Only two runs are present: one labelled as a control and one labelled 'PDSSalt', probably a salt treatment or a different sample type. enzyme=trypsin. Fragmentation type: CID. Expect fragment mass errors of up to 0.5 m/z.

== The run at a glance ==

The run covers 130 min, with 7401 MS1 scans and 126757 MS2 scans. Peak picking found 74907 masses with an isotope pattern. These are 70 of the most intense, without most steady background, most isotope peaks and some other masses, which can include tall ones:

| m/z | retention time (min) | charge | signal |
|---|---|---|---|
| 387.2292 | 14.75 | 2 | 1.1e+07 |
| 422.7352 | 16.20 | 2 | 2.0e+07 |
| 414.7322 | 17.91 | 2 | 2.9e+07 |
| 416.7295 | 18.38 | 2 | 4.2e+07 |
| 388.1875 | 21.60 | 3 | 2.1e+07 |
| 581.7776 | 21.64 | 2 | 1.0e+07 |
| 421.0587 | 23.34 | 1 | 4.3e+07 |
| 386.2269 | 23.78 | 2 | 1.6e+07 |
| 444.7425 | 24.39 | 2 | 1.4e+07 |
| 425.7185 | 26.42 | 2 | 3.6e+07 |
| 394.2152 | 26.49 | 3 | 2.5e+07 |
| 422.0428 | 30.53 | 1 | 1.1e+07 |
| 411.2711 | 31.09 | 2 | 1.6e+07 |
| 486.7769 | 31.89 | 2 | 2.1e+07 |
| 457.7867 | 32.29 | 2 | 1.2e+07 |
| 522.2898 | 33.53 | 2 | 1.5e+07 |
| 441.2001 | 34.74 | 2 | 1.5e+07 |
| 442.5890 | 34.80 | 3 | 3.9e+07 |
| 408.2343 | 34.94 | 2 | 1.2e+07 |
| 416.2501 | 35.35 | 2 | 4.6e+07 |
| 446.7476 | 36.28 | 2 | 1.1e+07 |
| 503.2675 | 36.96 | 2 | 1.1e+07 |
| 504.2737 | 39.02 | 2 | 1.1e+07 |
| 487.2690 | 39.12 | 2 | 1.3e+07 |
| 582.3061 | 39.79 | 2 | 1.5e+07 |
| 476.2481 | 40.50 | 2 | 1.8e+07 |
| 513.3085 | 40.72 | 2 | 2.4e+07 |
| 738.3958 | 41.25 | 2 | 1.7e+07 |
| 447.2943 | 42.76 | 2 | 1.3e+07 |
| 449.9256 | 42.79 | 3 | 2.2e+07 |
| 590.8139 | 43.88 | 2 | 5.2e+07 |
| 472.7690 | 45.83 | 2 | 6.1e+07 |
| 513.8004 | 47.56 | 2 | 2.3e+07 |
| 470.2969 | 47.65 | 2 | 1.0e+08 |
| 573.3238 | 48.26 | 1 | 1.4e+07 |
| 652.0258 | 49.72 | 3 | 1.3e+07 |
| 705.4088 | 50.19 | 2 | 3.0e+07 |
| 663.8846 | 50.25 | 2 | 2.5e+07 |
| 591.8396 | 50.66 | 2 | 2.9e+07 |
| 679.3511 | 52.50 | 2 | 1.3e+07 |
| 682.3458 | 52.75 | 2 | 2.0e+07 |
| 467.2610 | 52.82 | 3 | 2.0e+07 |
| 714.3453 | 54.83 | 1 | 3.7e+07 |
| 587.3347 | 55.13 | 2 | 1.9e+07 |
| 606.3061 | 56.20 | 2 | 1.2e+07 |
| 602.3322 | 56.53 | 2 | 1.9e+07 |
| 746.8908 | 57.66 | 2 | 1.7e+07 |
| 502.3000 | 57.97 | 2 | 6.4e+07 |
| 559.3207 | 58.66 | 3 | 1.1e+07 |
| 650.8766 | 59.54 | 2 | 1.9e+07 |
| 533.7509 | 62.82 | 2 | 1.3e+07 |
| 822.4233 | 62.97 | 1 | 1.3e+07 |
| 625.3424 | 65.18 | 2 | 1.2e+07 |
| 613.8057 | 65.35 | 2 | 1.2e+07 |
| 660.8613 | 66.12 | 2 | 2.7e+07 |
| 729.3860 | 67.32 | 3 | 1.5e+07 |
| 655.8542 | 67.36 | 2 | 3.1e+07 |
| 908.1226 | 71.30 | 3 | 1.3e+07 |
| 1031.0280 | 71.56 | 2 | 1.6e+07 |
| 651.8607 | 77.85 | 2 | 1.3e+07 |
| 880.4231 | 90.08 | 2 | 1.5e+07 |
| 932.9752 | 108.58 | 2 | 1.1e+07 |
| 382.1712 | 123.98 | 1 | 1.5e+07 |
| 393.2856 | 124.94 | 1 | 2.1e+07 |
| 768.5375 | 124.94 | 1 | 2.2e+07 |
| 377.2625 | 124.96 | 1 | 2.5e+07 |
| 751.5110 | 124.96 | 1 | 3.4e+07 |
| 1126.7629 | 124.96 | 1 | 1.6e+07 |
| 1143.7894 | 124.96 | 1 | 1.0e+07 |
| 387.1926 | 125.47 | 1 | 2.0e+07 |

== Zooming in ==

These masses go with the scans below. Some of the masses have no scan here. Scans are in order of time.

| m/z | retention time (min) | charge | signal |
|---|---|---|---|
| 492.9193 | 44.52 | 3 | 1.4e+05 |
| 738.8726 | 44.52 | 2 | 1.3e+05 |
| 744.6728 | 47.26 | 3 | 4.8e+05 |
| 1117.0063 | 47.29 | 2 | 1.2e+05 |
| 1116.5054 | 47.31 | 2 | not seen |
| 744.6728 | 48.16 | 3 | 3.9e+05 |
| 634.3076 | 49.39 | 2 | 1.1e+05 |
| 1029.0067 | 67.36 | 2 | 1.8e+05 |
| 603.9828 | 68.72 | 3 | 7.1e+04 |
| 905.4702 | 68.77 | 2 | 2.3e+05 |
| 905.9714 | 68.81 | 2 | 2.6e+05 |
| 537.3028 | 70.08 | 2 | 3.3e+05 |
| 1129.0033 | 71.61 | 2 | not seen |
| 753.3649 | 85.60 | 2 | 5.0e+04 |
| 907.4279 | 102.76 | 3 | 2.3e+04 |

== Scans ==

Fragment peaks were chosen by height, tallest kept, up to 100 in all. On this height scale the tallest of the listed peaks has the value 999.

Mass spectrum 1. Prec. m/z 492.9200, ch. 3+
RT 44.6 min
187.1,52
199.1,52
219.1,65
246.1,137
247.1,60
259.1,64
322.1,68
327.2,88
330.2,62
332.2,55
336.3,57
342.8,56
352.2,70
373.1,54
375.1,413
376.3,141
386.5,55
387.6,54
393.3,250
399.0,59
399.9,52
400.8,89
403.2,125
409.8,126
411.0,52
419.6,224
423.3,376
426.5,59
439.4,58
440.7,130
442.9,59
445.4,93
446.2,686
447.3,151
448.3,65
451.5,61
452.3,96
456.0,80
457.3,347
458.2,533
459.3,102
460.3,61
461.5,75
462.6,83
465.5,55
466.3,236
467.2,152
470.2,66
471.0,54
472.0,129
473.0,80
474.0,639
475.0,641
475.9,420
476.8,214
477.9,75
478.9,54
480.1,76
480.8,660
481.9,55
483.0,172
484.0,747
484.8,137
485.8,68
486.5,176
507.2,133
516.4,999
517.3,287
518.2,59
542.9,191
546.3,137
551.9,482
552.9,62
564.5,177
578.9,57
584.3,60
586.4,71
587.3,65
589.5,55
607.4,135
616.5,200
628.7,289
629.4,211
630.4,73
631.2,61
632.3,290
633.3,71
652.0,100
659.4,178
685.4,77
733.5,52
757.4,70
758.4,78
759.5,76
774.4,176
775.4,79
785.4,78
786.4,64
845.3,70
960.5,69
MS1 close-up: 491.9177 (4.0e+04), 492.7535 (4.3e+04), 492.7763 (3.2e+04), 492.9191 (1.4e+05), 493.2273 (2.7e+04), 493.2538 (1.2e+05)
Identified fragments:
  246.1 y2 +AR
  375.1 y3 +E
  446.2 y4 +A
  517.3 y5 +A
  632.3 y6 +D
  352.2 y7++ +A
  409.8 y8++ +D
  466.3 y9++ +I
  546.3 b4
  659.4 b5 +I
  774.4 b6 +D
  423.3 b7++ +A
  960.5 b8 +D
  480.8 b8++
  516.4 b9++ +A
  551.9 b10++ +A
  616.5 b11++ +E
  400.8 y8-H2O++
  507.2 b9-H2O++
  542.9 b10-H2O++
  607.4 b11-H2O++
  652.0 b12++ or y12-H2O++
  376.3 y3 iso1
  447.3 y4 iso1
  633.3 y6 iso1
  775.4 b6 iso1
Best hit: RLEFIDADAAEAR
P(correct): 99%
Other possibilities: -

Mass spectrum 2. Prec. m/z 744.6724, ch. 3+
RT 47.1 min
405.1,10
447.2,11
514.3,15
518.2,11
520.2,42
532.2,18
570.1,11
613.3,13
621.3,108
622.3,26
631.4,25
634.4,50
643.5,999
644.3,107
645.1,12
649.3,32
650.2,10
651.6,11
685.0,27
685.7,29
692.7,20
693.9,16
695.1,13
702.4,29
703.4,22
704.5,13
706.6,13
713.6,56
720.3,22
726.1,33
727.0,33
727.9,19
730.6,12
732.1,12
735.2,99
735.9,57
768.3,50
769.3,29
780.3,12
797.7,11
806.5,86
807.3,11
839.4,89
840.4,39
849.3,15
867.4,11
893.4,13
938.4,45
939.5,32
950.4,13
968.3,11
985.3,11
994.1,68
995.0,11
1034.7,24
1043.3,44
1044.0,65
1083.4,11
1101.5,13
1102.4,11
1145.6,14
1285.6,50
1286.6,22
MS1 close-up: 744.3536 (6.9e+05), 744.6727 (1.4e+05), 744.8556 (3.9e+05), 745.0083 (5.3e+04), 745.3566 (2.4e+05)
Identified fragments:
  621.3 y5
  685.0 b12++
  806.5 b14++ +DQ
  994.1 b17++ +PDY
  622.3 y5 iso1
Best hit: HAAQIC(cam)VLAEDC(cam)DQPDYVK
P(correct): 45%
Other possibilities: HAAQLC(cam)VLAEDC(cam)DQPDYVK (confidence 45%)

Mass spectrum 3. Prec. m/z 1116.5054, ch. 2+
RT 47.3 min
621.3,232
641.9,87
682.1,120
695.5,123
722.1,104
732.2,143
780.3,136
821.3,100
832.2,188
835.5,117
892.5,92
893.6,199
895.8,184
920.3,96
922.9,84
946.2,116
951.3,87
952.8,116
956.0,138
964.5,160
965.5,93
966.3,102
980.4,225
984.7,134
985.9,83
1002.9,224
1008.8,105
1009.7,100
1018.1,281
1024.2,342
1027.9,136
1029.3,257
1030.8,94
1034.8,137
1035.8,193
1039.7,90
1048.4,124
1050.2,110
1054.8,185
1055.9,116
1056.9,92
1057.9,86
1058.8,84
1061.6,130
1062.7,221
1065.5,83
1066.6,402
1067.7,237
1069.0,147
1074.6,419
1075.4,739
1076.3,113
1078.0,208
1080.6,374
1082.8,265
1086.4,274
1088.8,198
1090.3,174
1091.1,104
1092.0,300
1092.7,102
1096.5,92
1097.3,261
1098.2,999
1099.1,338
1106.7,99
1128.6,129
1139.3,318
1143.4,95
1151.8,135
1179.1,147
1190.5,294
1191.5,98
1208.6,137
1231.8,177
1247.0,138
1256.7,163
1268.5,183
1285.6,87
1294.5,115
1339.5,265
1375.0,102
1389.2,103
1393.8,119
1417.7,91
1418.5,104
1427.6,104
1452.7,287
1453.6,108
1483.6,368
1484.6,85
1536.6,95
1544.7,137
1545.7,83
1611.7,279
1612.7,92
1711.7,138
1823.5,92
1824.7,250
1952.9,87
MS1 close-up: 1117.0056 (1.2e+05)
Identified fragments:
  621.3 y5
  1024.2 y8 +C(cam)DQ
  1139.3 y9 +D
  1268.5 y10 +E
  1339.5 y11 +A
  1452.7 y12 +L
  1711.7 y14 +C(cam)V
  1824.7 y15 +I
  1952.9 y16 +Q
  780.3 b7
  893.6 b8 +L
  964.5 b9 +A
  1208.6 b11 +ED
  1483.6 b13 +C(cam)D
  1611.7 b14 +Q
  1823.5 b16 +PD
  1075.4 b10-H2O
  1190.5 b11-H2O
  965.5 b9 iso1
  1076.3 b10-H2O iso1
  1453.6 y12 iso1
  1484.6 b13 iso1
  1612.7 b14 iso1
Best hit: HAAQIC(cam)VLAEDC(cam)DQPDYVK
P(correct): 50%
Other possibilities: HAAQLC(cam)VLAEDC(cam)DQPDYVK (confidence 50%)

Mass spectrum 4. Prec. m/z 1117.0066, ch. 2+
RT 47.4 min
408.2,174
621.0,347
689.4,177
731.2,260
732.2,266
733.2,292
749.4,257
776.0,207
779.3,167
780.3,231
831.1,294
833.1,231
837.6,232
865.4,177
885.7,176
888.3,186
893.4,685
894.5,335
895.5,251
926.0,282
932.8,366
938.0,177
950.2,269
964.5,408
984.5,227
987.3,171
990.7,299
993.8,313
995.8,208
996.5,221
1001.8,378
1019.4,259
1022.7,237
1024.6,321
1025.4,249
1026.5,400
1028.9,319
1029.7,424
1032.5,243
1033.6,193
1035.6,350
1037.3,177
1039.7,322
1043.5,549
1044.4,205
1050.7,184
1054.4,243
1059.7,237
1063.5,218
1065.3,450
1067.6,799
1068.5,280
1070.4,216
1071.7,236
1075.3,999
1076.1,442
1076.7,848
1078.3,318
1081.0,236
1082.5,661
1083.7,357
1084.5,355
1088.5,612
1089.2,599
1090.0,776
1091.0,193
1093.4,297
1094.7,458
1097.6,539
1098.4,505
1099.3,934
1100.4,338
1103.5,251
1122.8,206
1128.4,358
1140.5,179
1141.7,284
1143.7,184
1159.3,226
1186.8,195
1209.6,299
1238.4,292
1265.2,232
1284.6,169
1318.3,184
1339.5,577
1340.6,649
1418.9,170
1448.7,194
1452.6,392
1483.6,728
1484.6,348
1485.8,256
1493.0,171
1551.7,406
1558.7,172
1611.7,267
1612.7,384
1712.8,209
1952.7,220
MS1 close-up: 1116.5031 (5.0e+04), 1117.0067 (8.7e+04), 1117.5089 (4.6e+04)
Identified fragments:
  749.4 y6
  1024.6 y8 +C(cam)D
  1339.5 y11 +AED
  1452.6 y12 +L
  1551.7 y13 +V
  1952.7 y16 +QLC(cam)
  408.2 b4
  780.3 b7 +LC(cam)V
  893.4 b8 +L
  964.5 b9 +A
  1093.4 b10 +E
  1483.6 b13 +DC(cam)D
  1611.7 b14 +Q
  1043.5 b18++
  865.4 a8
  894.5 b8 iso1
  1025.4 y8 iso1
  1484.6 b13 iso1
Best hit: HAAQLC(cam)VLAEDC(cam)DQPDYVK at M+1
P(correct): 75%
Other possibilities: HAAQIC(cam)VLAEDC(cam)DQPDYVK at M+1 (confidence 25%)

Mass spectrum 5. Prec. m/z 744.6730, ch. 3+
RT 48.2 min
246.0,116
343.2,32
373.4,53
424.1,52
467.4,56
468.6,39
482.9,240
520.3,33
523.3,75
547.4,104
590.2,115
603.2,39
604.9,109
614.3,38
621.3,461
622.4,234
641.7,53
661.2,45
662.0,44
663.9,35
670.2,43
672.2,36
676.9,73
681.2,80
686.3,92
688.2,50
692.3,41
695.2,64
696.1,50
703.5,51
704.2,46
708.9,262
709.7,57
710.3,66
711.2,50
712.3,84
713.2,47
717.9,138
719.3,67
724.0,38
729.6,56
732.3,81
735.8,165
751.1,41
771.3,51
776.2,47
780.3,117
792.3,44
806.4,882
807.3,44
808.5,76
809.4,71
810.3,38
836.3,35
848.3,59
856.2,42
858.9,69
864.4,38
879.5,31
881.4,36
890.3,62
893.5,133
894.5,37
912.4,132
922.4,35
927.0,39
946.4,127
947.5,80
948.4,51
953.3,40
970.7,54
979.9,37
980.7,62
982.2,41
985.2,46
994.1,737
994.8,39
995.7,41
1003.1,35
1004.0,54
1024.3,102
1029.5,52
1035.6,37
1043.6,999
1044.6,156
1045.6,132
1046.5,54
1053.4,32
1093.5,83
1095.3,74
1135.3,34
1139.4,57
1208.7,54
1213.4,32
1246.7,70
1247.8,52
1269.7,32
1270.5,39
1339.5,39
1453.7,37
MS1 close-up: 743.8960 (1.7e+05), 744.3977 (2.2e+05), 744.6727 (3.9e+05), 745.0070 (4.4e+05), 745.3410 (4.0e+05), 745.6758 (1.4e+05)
Identified fragments:
  246.0 y2 +VK
  621.3 y5 +PDY
  864.4 y7 +DQ
  1024.3 y8 +C(cam)
  1139.4 y9 +D
  1339.5 y11 +AE
  670.2 y11++
  681.2 b6
  780.3 b7 +V
  893.5 b8 +L
  482.9 b9++ +A
  1093.5 b10 +E
  547.4 b10++
  604.9 b11++ +D
  806.4 b14++ +C(cam)DQ
  912.4 b16++ +PD
  994.1 b17++ +Y
  1043.6 b18++ +V
  603.2 y5-H2O
  732.3 y6-NH3
  717.9 y12-H2O++
  946.4 b9-H2O
  622.4 y5 iso1
  894.5 b8 iso1
  947.5 b9-H2O iso1
Best hit: HAAQIC(cam)VLAEDC(cam)DQPDYVK
P(correct): 50%
Other possibilities: HAAQLC(cam)VLAEDC(cam)DQPDYVK (confidence 50%)

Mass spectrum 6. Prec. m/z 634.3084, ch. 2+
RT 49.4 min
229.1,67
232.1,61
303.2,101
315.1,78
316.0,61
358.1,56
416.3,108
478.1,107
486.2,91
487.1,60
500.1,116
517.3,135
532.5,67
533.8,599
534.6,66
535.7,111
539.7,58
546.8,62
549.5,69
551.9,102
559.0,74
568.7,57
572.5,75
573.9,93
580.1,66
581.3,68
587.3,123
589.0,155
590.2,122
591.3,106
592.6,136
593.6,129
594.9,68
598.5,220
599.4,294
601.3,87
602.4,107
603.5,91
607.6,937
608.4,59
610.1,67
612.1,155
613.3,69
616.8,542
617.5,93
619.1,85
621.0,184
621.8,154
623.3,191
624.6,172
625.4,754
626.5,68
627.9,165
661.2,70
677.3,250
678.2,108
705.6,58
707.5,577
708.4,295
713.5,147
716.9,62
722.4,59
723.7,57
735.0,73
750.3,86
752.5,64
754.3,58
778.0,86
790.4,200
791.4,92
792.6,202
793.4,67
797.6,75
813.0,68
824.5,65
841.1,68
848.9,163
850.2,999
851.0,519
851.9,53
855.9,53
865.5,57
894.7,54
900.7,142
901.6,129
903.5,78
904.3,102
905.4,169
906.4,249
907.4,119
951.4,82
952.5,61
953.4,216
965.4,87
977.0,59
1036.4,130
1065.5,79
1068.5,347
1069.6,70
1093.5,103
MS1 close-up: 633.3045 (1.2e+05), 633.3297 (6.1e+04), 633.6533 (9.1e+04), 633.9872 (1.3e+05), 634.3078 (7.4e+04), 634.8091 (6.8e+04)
Identified fragments:
  232.1 y2 +GR
  303.2 y3 +A
  416.3 y4 +L
  517.3 y5 +T
  677.3 y6 +C(cam)
  790.4 y7 +L
  953.4 y8 +Y
  1068.5 y9 +D
  315.1 b3 +AQD
  478.1 b4 +Y
  965.4 b8
  1036.4 b9 +A
  1093.5 b10 +G
  1065.5 a10
  625.4 parent-H2O++
  678.2 y6 iso1
  791.4 y7 iso1
  1069.6 y9 iso1
Best hit: AQDYLC(cam)TLAGR
P(correct): 99%
Other possibilities: -

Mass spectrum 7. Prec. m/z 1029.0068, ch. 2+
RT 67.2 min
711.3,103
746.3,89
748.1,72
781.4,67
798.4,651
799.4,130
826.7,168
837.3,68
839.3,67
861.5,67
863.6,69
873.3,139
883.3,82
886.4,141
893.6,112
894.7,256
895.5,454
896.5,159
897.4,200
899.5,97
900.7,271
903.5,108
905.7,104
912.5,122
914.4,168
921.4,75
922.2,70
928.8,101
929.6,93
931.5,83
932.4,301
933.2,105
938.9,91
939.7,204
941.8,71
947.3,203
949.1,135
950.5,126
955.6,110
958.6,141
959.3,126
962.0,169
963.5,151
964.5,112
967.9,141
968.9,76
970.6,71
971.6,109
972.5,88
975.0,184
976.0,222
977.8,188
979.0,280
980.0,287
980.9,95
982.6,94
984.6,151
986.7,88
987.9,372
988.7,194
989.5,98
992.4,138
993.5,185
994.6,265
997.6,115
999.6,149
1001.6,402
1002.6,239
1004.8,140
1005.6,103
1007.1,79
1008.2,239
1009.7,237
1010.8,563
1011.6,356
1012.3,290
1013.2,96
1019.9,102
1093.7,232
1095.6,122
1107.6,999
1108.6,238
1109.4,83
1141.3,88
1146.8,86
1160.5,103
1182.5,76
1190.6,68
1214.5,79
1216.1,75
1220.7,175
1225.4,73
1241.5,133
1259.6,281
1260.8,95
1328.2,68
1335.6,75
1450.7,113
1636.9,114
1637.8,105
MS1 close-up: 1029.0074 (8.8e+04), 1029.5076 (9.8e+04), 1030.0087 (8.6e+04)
Identified fragments:
  711.3 y6
  798.4 y7 +S
  897.4 y8 +V
  1010.8 y9 +L
  1107.6 y10 +P
  1220.7 y11 +L
  1335.6 y12 +D
  1450.7 y13 +D
  1636.9 y15 +GE
  837.3 b8
  950.5 b9 +L
  1160.5 b11 +PL
  1259.6 b12 +V
  993.5 y9-NH3
  932.4 b9-H2O
  799.4 y7 iso1
  933.2 b9-H2O iso1
  1108.6 y10 iso1
Best hit: SLGYGEDDLPLVSYQSVSK
P(correct): 99%
Other possibilities: -

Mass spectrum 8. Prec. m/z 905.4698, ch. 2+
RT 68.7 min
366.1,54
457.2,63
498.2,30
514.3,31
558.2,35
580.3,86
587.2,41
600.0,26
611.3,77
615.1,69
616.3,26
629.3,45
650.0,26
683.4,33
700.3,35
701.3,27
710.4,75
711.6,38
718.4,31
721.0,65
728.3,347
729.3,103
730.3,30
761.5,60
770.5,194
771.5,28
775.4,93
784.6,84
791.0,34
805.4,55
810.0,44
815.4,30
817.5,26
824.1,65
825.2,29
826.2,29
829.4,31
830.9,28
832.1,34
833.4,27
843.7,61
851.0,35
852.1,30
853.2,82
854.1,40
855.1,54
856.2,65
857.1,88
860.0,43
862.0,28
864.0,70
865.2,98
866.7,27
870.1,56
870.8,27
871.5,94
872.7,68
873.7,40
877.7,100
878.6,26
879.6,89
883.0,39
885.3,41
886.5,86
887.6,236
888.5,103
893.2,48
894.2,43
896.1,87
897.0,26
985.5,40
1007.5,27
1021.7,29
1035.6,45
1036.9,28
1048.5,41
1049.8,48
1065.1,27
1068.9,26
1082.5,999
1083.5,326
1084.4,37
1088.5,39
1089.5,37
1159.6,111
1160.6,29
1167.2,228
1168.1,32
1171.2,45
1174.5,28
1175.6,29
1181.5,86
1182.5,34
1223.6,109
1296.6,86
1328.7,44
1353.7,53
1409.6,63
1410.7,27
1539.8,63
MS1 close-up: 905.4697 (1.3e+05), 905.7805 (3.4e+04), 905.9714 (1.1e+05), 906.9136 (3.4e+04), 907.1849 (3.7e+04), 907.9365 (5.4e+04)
Identified fragments:
  457.2 y4
  558.2 y5 +T
  718.4 y6 +C(cam)
  775.4 y7 +G
  985.5 y9 +PI
  1082.5 y10 +P
  1181.5 y11 +V
  1296.6 y12 +D
  1409.6 y13 +L
  514.3 b5
  629.3 b6 +D
  728.3 b7 +V
  1035.6 b10 +PPI
  1353.7 b13 +GC(cam)T
  611.3 b6-H2O
  710.4 b7-H2O
  711.6 b7-H2O iso1
  729.3 b7 iso1
  1083.5 y10 iso1
  1182.5 y11 iso1
  1410.7 y13 iso1
Best hit: MVGILDVPPIGC(cam)TPGQR
P(correct): 99%
Other possibilities: -

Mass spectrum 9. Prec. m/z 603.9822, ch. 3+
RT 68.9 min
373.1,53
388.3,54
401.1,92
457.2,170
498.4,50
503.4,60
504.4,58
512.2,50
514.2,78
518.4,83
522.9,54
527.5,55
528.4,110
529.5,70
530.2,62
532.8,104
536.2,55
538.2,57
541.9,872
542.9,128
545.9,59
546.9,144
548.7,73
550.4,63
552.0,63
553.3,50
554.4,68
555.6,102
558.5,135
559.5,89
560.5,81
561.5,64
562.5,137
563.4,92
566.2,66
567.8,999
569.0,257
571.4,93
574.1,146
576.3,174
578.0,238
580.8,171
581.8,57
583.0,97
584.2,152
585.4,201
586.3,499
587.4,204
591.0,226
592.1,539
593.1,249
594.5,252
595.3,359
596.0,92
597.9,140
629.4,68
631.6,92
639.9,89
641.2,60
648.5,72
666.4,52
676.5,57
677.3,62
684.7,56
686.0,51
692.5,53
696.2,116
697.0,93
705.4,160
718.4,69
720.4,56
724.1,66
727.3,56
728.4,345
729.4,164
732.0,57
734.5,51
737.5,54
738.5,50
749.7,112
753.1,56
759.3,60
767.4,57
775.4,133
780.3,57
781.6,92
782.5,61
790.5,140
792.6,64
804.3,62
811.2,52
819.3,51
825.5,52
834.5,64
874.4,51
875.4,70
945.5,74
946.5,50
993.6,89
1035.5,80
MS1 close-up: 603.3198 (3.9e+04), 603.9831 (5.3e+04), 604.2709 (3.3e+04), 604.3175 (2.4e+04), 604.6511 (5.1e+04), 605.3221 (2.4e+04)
The same neutral mass as scan 8, in a different charge state and at about the same time. The peaks in common include that scan's b6, b7, b10, y4, y5, y6 and y7.
Identified fragments:
  457.2 y4
  558.5 y5 +T
  718.4 y6 +C(cam)
  775.4 y7 +G
  541.9 y10++ +PPI
  705.4 y13++ +LDV
  790.5 y15++ +GI
  401.1 b4
  629.4 b6 +LD
  728.4 b7 +V
  825.5 b8 +P
  1035.5 b10 +PI
  518.4 b10++
  546.9 b11++ +G
  729.4 b7 iso1
Best hit: MVGILDVPPIGC(cam)TPGQR
P(correct): 99%
Other possibilities: -

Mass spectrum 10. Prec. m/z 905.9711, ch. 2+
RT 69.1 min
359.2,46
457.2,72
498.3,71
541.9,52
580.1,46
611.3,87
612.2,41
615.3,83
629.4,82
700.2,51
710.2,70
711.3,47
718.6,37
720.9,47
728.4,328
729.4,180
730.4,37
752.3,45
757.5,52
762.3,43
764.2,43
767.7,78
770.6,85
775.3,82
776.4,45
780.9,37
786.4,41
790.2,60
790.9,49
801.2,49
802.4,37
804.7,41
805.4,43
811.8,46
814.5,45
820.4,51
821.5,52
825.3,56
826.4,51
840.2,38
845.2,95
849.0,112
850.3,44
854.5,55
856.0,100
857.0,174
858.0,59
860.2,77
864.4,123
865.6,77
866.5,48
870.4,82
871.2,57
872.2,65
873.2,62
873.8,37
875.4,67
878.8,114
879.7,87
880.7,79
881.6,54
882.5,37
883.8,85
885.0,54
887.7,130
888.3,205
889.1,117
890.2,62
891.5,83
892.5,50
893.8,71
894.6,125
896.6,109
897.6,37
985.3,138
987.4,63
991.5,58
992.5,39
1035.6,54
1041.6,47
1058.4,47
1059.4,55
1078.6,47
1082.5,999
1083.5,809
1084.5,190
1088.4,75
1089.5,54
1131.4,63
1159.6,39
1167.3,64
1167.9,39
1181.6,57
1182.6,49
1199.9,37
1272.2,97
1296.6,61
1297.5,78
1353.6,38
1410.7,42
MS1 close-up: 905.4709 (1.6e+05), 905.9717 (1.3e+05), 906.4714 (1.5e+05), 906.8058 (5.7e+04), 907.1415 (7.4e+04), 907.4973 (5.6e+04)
Identified fragments:
  457.2 y4
  775.3 y7 +GC(cam)T
  888.3 y8 +I
  985.3 y9 +P
  1082.5 y10 +P
  1181.6 y11 +V
  1296.6 y12 +D
  629.4 b6
  728.4 b7 +V
  825.3 b8 +P
  1035.6 b10 +PI
  1353.6 b13 +GC(cam)T
  870.4 y8-H2O
  611.3 b6-H2O
  896.6 parent-H2O++
  612.2 b6-H2O iso1
  729.4 b7 iso1
  776.4 y7 iso1
  871.2 y8-H2O iso1
  889.1 y8 iso1
  1083.5 y10 iso1
  1182.6 y11 iso1
Best hit: MVGILDVPPIGC(cam)TPGQR at M+1
P(correct): 99%
Other possibilities: -

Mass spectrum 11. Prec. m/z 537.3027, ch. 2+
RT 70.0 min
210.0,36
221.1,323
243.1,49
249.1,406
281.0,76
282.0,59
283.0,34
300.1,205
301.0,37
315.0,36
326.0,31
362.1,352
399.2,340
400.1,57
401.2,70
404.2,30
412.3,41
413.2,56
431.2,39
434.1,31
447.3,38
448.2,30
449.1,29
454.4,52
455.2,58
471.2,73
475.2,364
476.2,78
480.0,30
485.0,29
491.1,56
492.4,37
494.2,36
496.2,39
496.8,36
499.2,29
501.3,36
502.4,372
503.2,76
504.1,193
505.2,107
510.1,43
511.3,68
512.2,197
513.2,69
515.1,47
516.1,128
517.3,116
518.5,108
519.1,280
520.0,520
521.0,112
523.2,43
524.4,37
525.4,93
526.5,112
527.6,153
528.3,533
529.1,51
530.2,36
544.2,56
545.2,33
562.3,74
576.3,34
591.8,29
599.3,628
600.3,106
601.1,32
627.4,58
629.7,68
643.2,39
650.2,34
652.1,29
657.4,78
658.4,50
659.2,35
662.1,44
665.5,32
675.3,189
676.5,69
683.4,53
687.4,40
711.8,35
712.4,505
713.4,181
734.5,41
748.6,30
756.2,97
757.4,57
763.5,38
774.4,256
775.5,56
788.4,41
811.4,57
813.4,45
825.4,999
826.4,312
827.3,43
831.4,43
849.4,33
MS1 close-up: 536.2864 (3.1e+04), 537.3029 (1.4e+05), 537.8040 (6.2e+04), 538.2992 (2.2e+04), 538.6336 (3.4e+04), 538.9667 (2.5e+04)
Identified fragments:
  243.1 y2 +SH
  300.1 y3 +G
  399.2 y4 +V
  512.2 y5 +L
  599.3 y6 +S
  712.4 y7 +L
  825.4 y8 +L
  249.1 b2 +TF
  362.1 b3 +L
  475.2 b4 +L
  562.3 b5 +S
  675.3 b6 +L
  774.4 b7 +V
  831.4 b8 +G
  494.2 y5-H2O
  544.2 b5-H2O
  657.4 b6-H2O
  221.1 a2
  528.3 parent-H2O++
  400.1 y4 iso1
  476.2 b4 iso1
  513.2 y5 iso1
  600.3 y6 iso1
  676.5 b6 iso1
  713.4 y7 iso1
  775.5 b7 iso1
  826.4 y8 iso1
Best hit: TFLLSLVGSH
P(correct): 99%
Other possibilities: -

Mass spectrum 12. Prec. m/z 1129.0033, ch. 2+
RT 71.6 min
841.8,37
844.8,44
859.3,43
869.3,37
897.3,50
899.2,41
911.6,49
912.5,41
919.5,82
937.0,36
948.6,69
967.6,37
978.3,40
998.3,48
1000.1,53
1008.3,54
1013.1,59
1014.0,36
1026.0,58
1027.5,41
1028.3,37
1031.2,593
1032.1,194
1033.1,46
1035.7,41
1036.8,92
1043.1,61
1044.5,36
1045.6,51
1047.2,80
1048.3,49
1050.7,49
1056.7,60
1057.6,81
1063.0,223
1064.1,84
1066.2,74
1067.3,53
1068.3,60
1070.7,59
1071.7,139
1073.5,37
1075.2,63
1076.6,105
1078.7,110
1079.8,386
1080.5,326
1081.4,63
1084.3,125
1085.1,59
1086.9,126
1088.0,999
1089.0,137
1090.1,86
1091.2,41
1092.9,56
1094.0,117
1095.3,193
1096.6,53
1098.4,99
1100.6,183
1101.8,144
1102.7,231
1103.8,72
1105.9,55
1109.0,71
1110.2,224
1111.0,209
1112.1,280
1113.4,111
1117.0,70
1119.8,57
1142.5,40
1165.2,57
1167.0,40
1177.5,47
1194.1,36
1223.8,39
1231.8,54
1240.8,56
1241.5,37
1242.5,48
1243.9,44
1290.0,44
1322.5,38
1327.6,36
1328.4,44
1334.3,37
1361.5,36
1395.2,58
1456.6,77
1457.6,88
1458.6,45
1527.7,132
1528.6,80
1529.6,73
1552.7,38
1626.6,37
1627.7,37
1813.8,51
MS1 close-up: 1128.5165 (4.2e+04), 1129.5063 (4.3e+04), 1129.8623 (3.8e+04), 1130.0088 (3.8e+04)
Identified fragments:
  1080.5 y9
  1456.6 y12 +SEC(cam)
  1527.7 y13 +A
  869.3 b9-H2O
  1081.4 y9 iso1
  1528.6 y13 iso1
Best hit: SQLDDAVASEC(cam)PFC(cam)GDLMIK at M+1
P(correct): 55%
Other possibilities: DQSTPGSGGESGGGGGGDNHITRR at M+1 (confidence 10%)

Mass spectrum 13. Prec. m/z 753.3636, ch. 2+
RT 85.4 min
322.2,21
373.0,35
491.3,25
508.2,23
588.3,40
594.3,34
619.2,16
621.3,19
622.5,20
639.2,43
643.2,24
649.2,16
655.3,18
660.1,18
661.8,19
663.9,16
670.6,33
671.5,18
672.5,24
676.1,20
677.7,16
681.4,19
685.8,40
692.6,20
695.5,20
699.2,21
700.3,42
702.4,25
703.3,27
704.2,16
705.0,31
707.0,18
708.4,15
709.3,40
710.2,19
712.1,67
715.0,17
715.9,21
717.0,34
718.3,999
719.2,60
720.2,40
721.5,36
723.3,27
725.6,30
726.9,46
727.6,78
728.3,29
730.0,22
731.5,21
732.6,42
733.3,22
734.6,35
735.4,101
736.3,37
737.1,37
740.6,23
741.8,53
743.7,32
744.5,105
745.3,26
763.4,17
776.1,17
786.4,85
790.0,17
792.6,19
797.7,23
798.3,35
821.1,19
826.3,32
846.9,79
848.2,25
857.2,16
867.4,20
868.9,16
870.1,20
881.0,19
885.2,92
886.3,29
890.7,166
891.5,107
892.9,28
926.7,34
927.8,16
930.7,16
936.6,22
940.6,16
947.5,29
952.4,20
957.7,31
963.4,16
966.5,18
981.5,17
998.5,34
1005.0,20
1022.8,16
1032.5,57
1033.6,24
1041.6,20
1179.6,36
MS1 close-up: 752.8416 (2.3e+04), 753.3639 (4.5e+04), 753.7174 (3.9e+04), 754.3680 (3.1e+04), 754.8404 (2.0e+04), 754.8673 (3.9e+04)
Identified fragments:
  322.2 y2 +FR
  508.2 y4 +GE
  639.2 y5 +M
  786.4 y6 +F
  885.2 y7 +V
  1032.5 y8 +F
  1179.6 y9 +F
  718.3 y12++ +PSA
  998.5 b9
  702.4 b7-H2O
  744.5 parent-H2O++
  886.3 y7 iso1
  1033.6 y8 iso1
Best hit: APSAFFVFMGEFR
P(correct): 99%
Other possibilities: -

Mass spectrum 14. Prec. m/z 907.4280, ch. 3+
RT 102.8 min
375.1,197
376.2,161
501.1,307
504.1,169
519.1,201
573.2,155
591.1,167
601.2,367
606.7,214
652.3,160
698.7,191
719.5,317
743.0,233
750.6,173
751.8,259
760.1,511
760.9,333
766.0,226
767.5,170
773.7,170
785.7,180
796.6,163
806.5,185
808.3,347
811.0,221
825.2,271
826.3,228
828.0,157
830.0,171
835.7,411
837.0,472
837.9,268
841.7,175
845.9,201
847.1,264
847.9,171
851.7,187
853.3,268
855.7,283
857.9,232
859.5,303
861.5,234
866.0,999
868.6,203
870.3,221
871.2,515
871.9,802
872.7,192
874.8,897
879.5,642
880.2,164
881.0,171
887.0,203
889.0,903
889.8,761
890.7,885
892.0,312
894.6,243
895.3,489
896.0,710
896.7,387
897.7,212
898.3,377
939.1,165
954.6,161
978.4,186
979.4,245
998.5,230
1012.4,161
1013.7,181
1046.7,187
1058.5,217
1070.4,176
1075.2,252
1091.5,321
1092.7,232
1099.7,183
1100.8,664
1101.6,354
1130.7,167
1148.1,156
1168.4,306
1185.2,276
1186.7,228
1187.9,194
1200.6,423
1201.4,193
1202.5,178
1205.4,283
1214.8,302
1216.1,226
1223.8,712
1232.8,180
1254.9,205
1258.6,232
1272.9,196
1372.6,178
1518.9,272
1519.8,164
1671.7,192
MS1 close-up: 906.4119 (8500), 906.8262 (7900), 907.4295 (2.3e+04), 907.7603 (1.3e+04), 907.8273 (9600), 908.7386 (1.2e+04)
Identified fragments:
  719.5 y6
  879.5 y7 +C(cam)
  978.4 y8 +V
  853.3 y16++
  743.0 b13++
  835.7 b15++ +DA
  871.9 b16++ +A
  1223.8 b22++
  870.3 b7-NH3
  998.5 b8-NH3
  1214.8 b22-H2O++
Best hit: DQC(cam)C(cam)PLLQGLADLDAAVC(cam)LC(cam)TAVR at M+1
P(correct): 85%
Other possibilities: -

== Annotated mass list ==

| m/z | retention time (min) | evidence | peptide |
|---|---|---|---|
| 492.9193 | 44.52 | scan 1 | RLEFIDADAAEAR |
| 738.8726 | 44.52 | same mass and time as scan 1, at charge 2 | RLEFIDADAAEAR |
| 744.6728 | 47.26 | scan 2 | HAAQIC(cam)VLAEDC(cam)DQPDYVK (I or L uncertain) |
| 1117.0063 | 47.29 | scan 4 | HAAQLC(cam)VLAEDC(cam)DQPDYVK at M+1 (I or L uncertain) |
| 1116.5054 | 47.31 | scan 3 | HAAQIC(cam)VLAEDC(cam)DQPDYVK (I or L uncertain) |
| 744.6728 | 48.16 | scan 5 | HAAQIC(cam)VLAEDC(cam)DQPDYVK (I or L uncertain) |
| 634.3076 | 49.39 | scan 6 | AQDYLC(cam)TLAGR |
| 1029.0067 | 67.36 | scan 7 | SLGYGEDDLPLVSYQSVSK |
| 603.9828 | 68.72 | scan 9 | MVGILDVPPIGC(cam)TPGQR |
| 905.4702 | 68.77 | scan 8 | MVGILDVPPIGC(cam)TPGQR |
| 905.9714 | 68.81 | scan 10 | MVGILDVPPIGC(cam)TPGQR at M+1 |
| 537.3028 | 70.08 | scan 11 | TFLLSLVGSH |
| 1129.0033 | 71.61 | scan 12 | SQLDDAVASEC(cam)PFC(cam)GDLMIK at M+1 (uncertain) |
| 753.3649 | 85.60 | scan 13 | APSAFFVFMGEFR |
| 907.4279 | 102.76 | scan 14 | DQC(cam)C(cam)PLLQGLADLDAAVC(cam)LC(cam)TAVR at M+1 |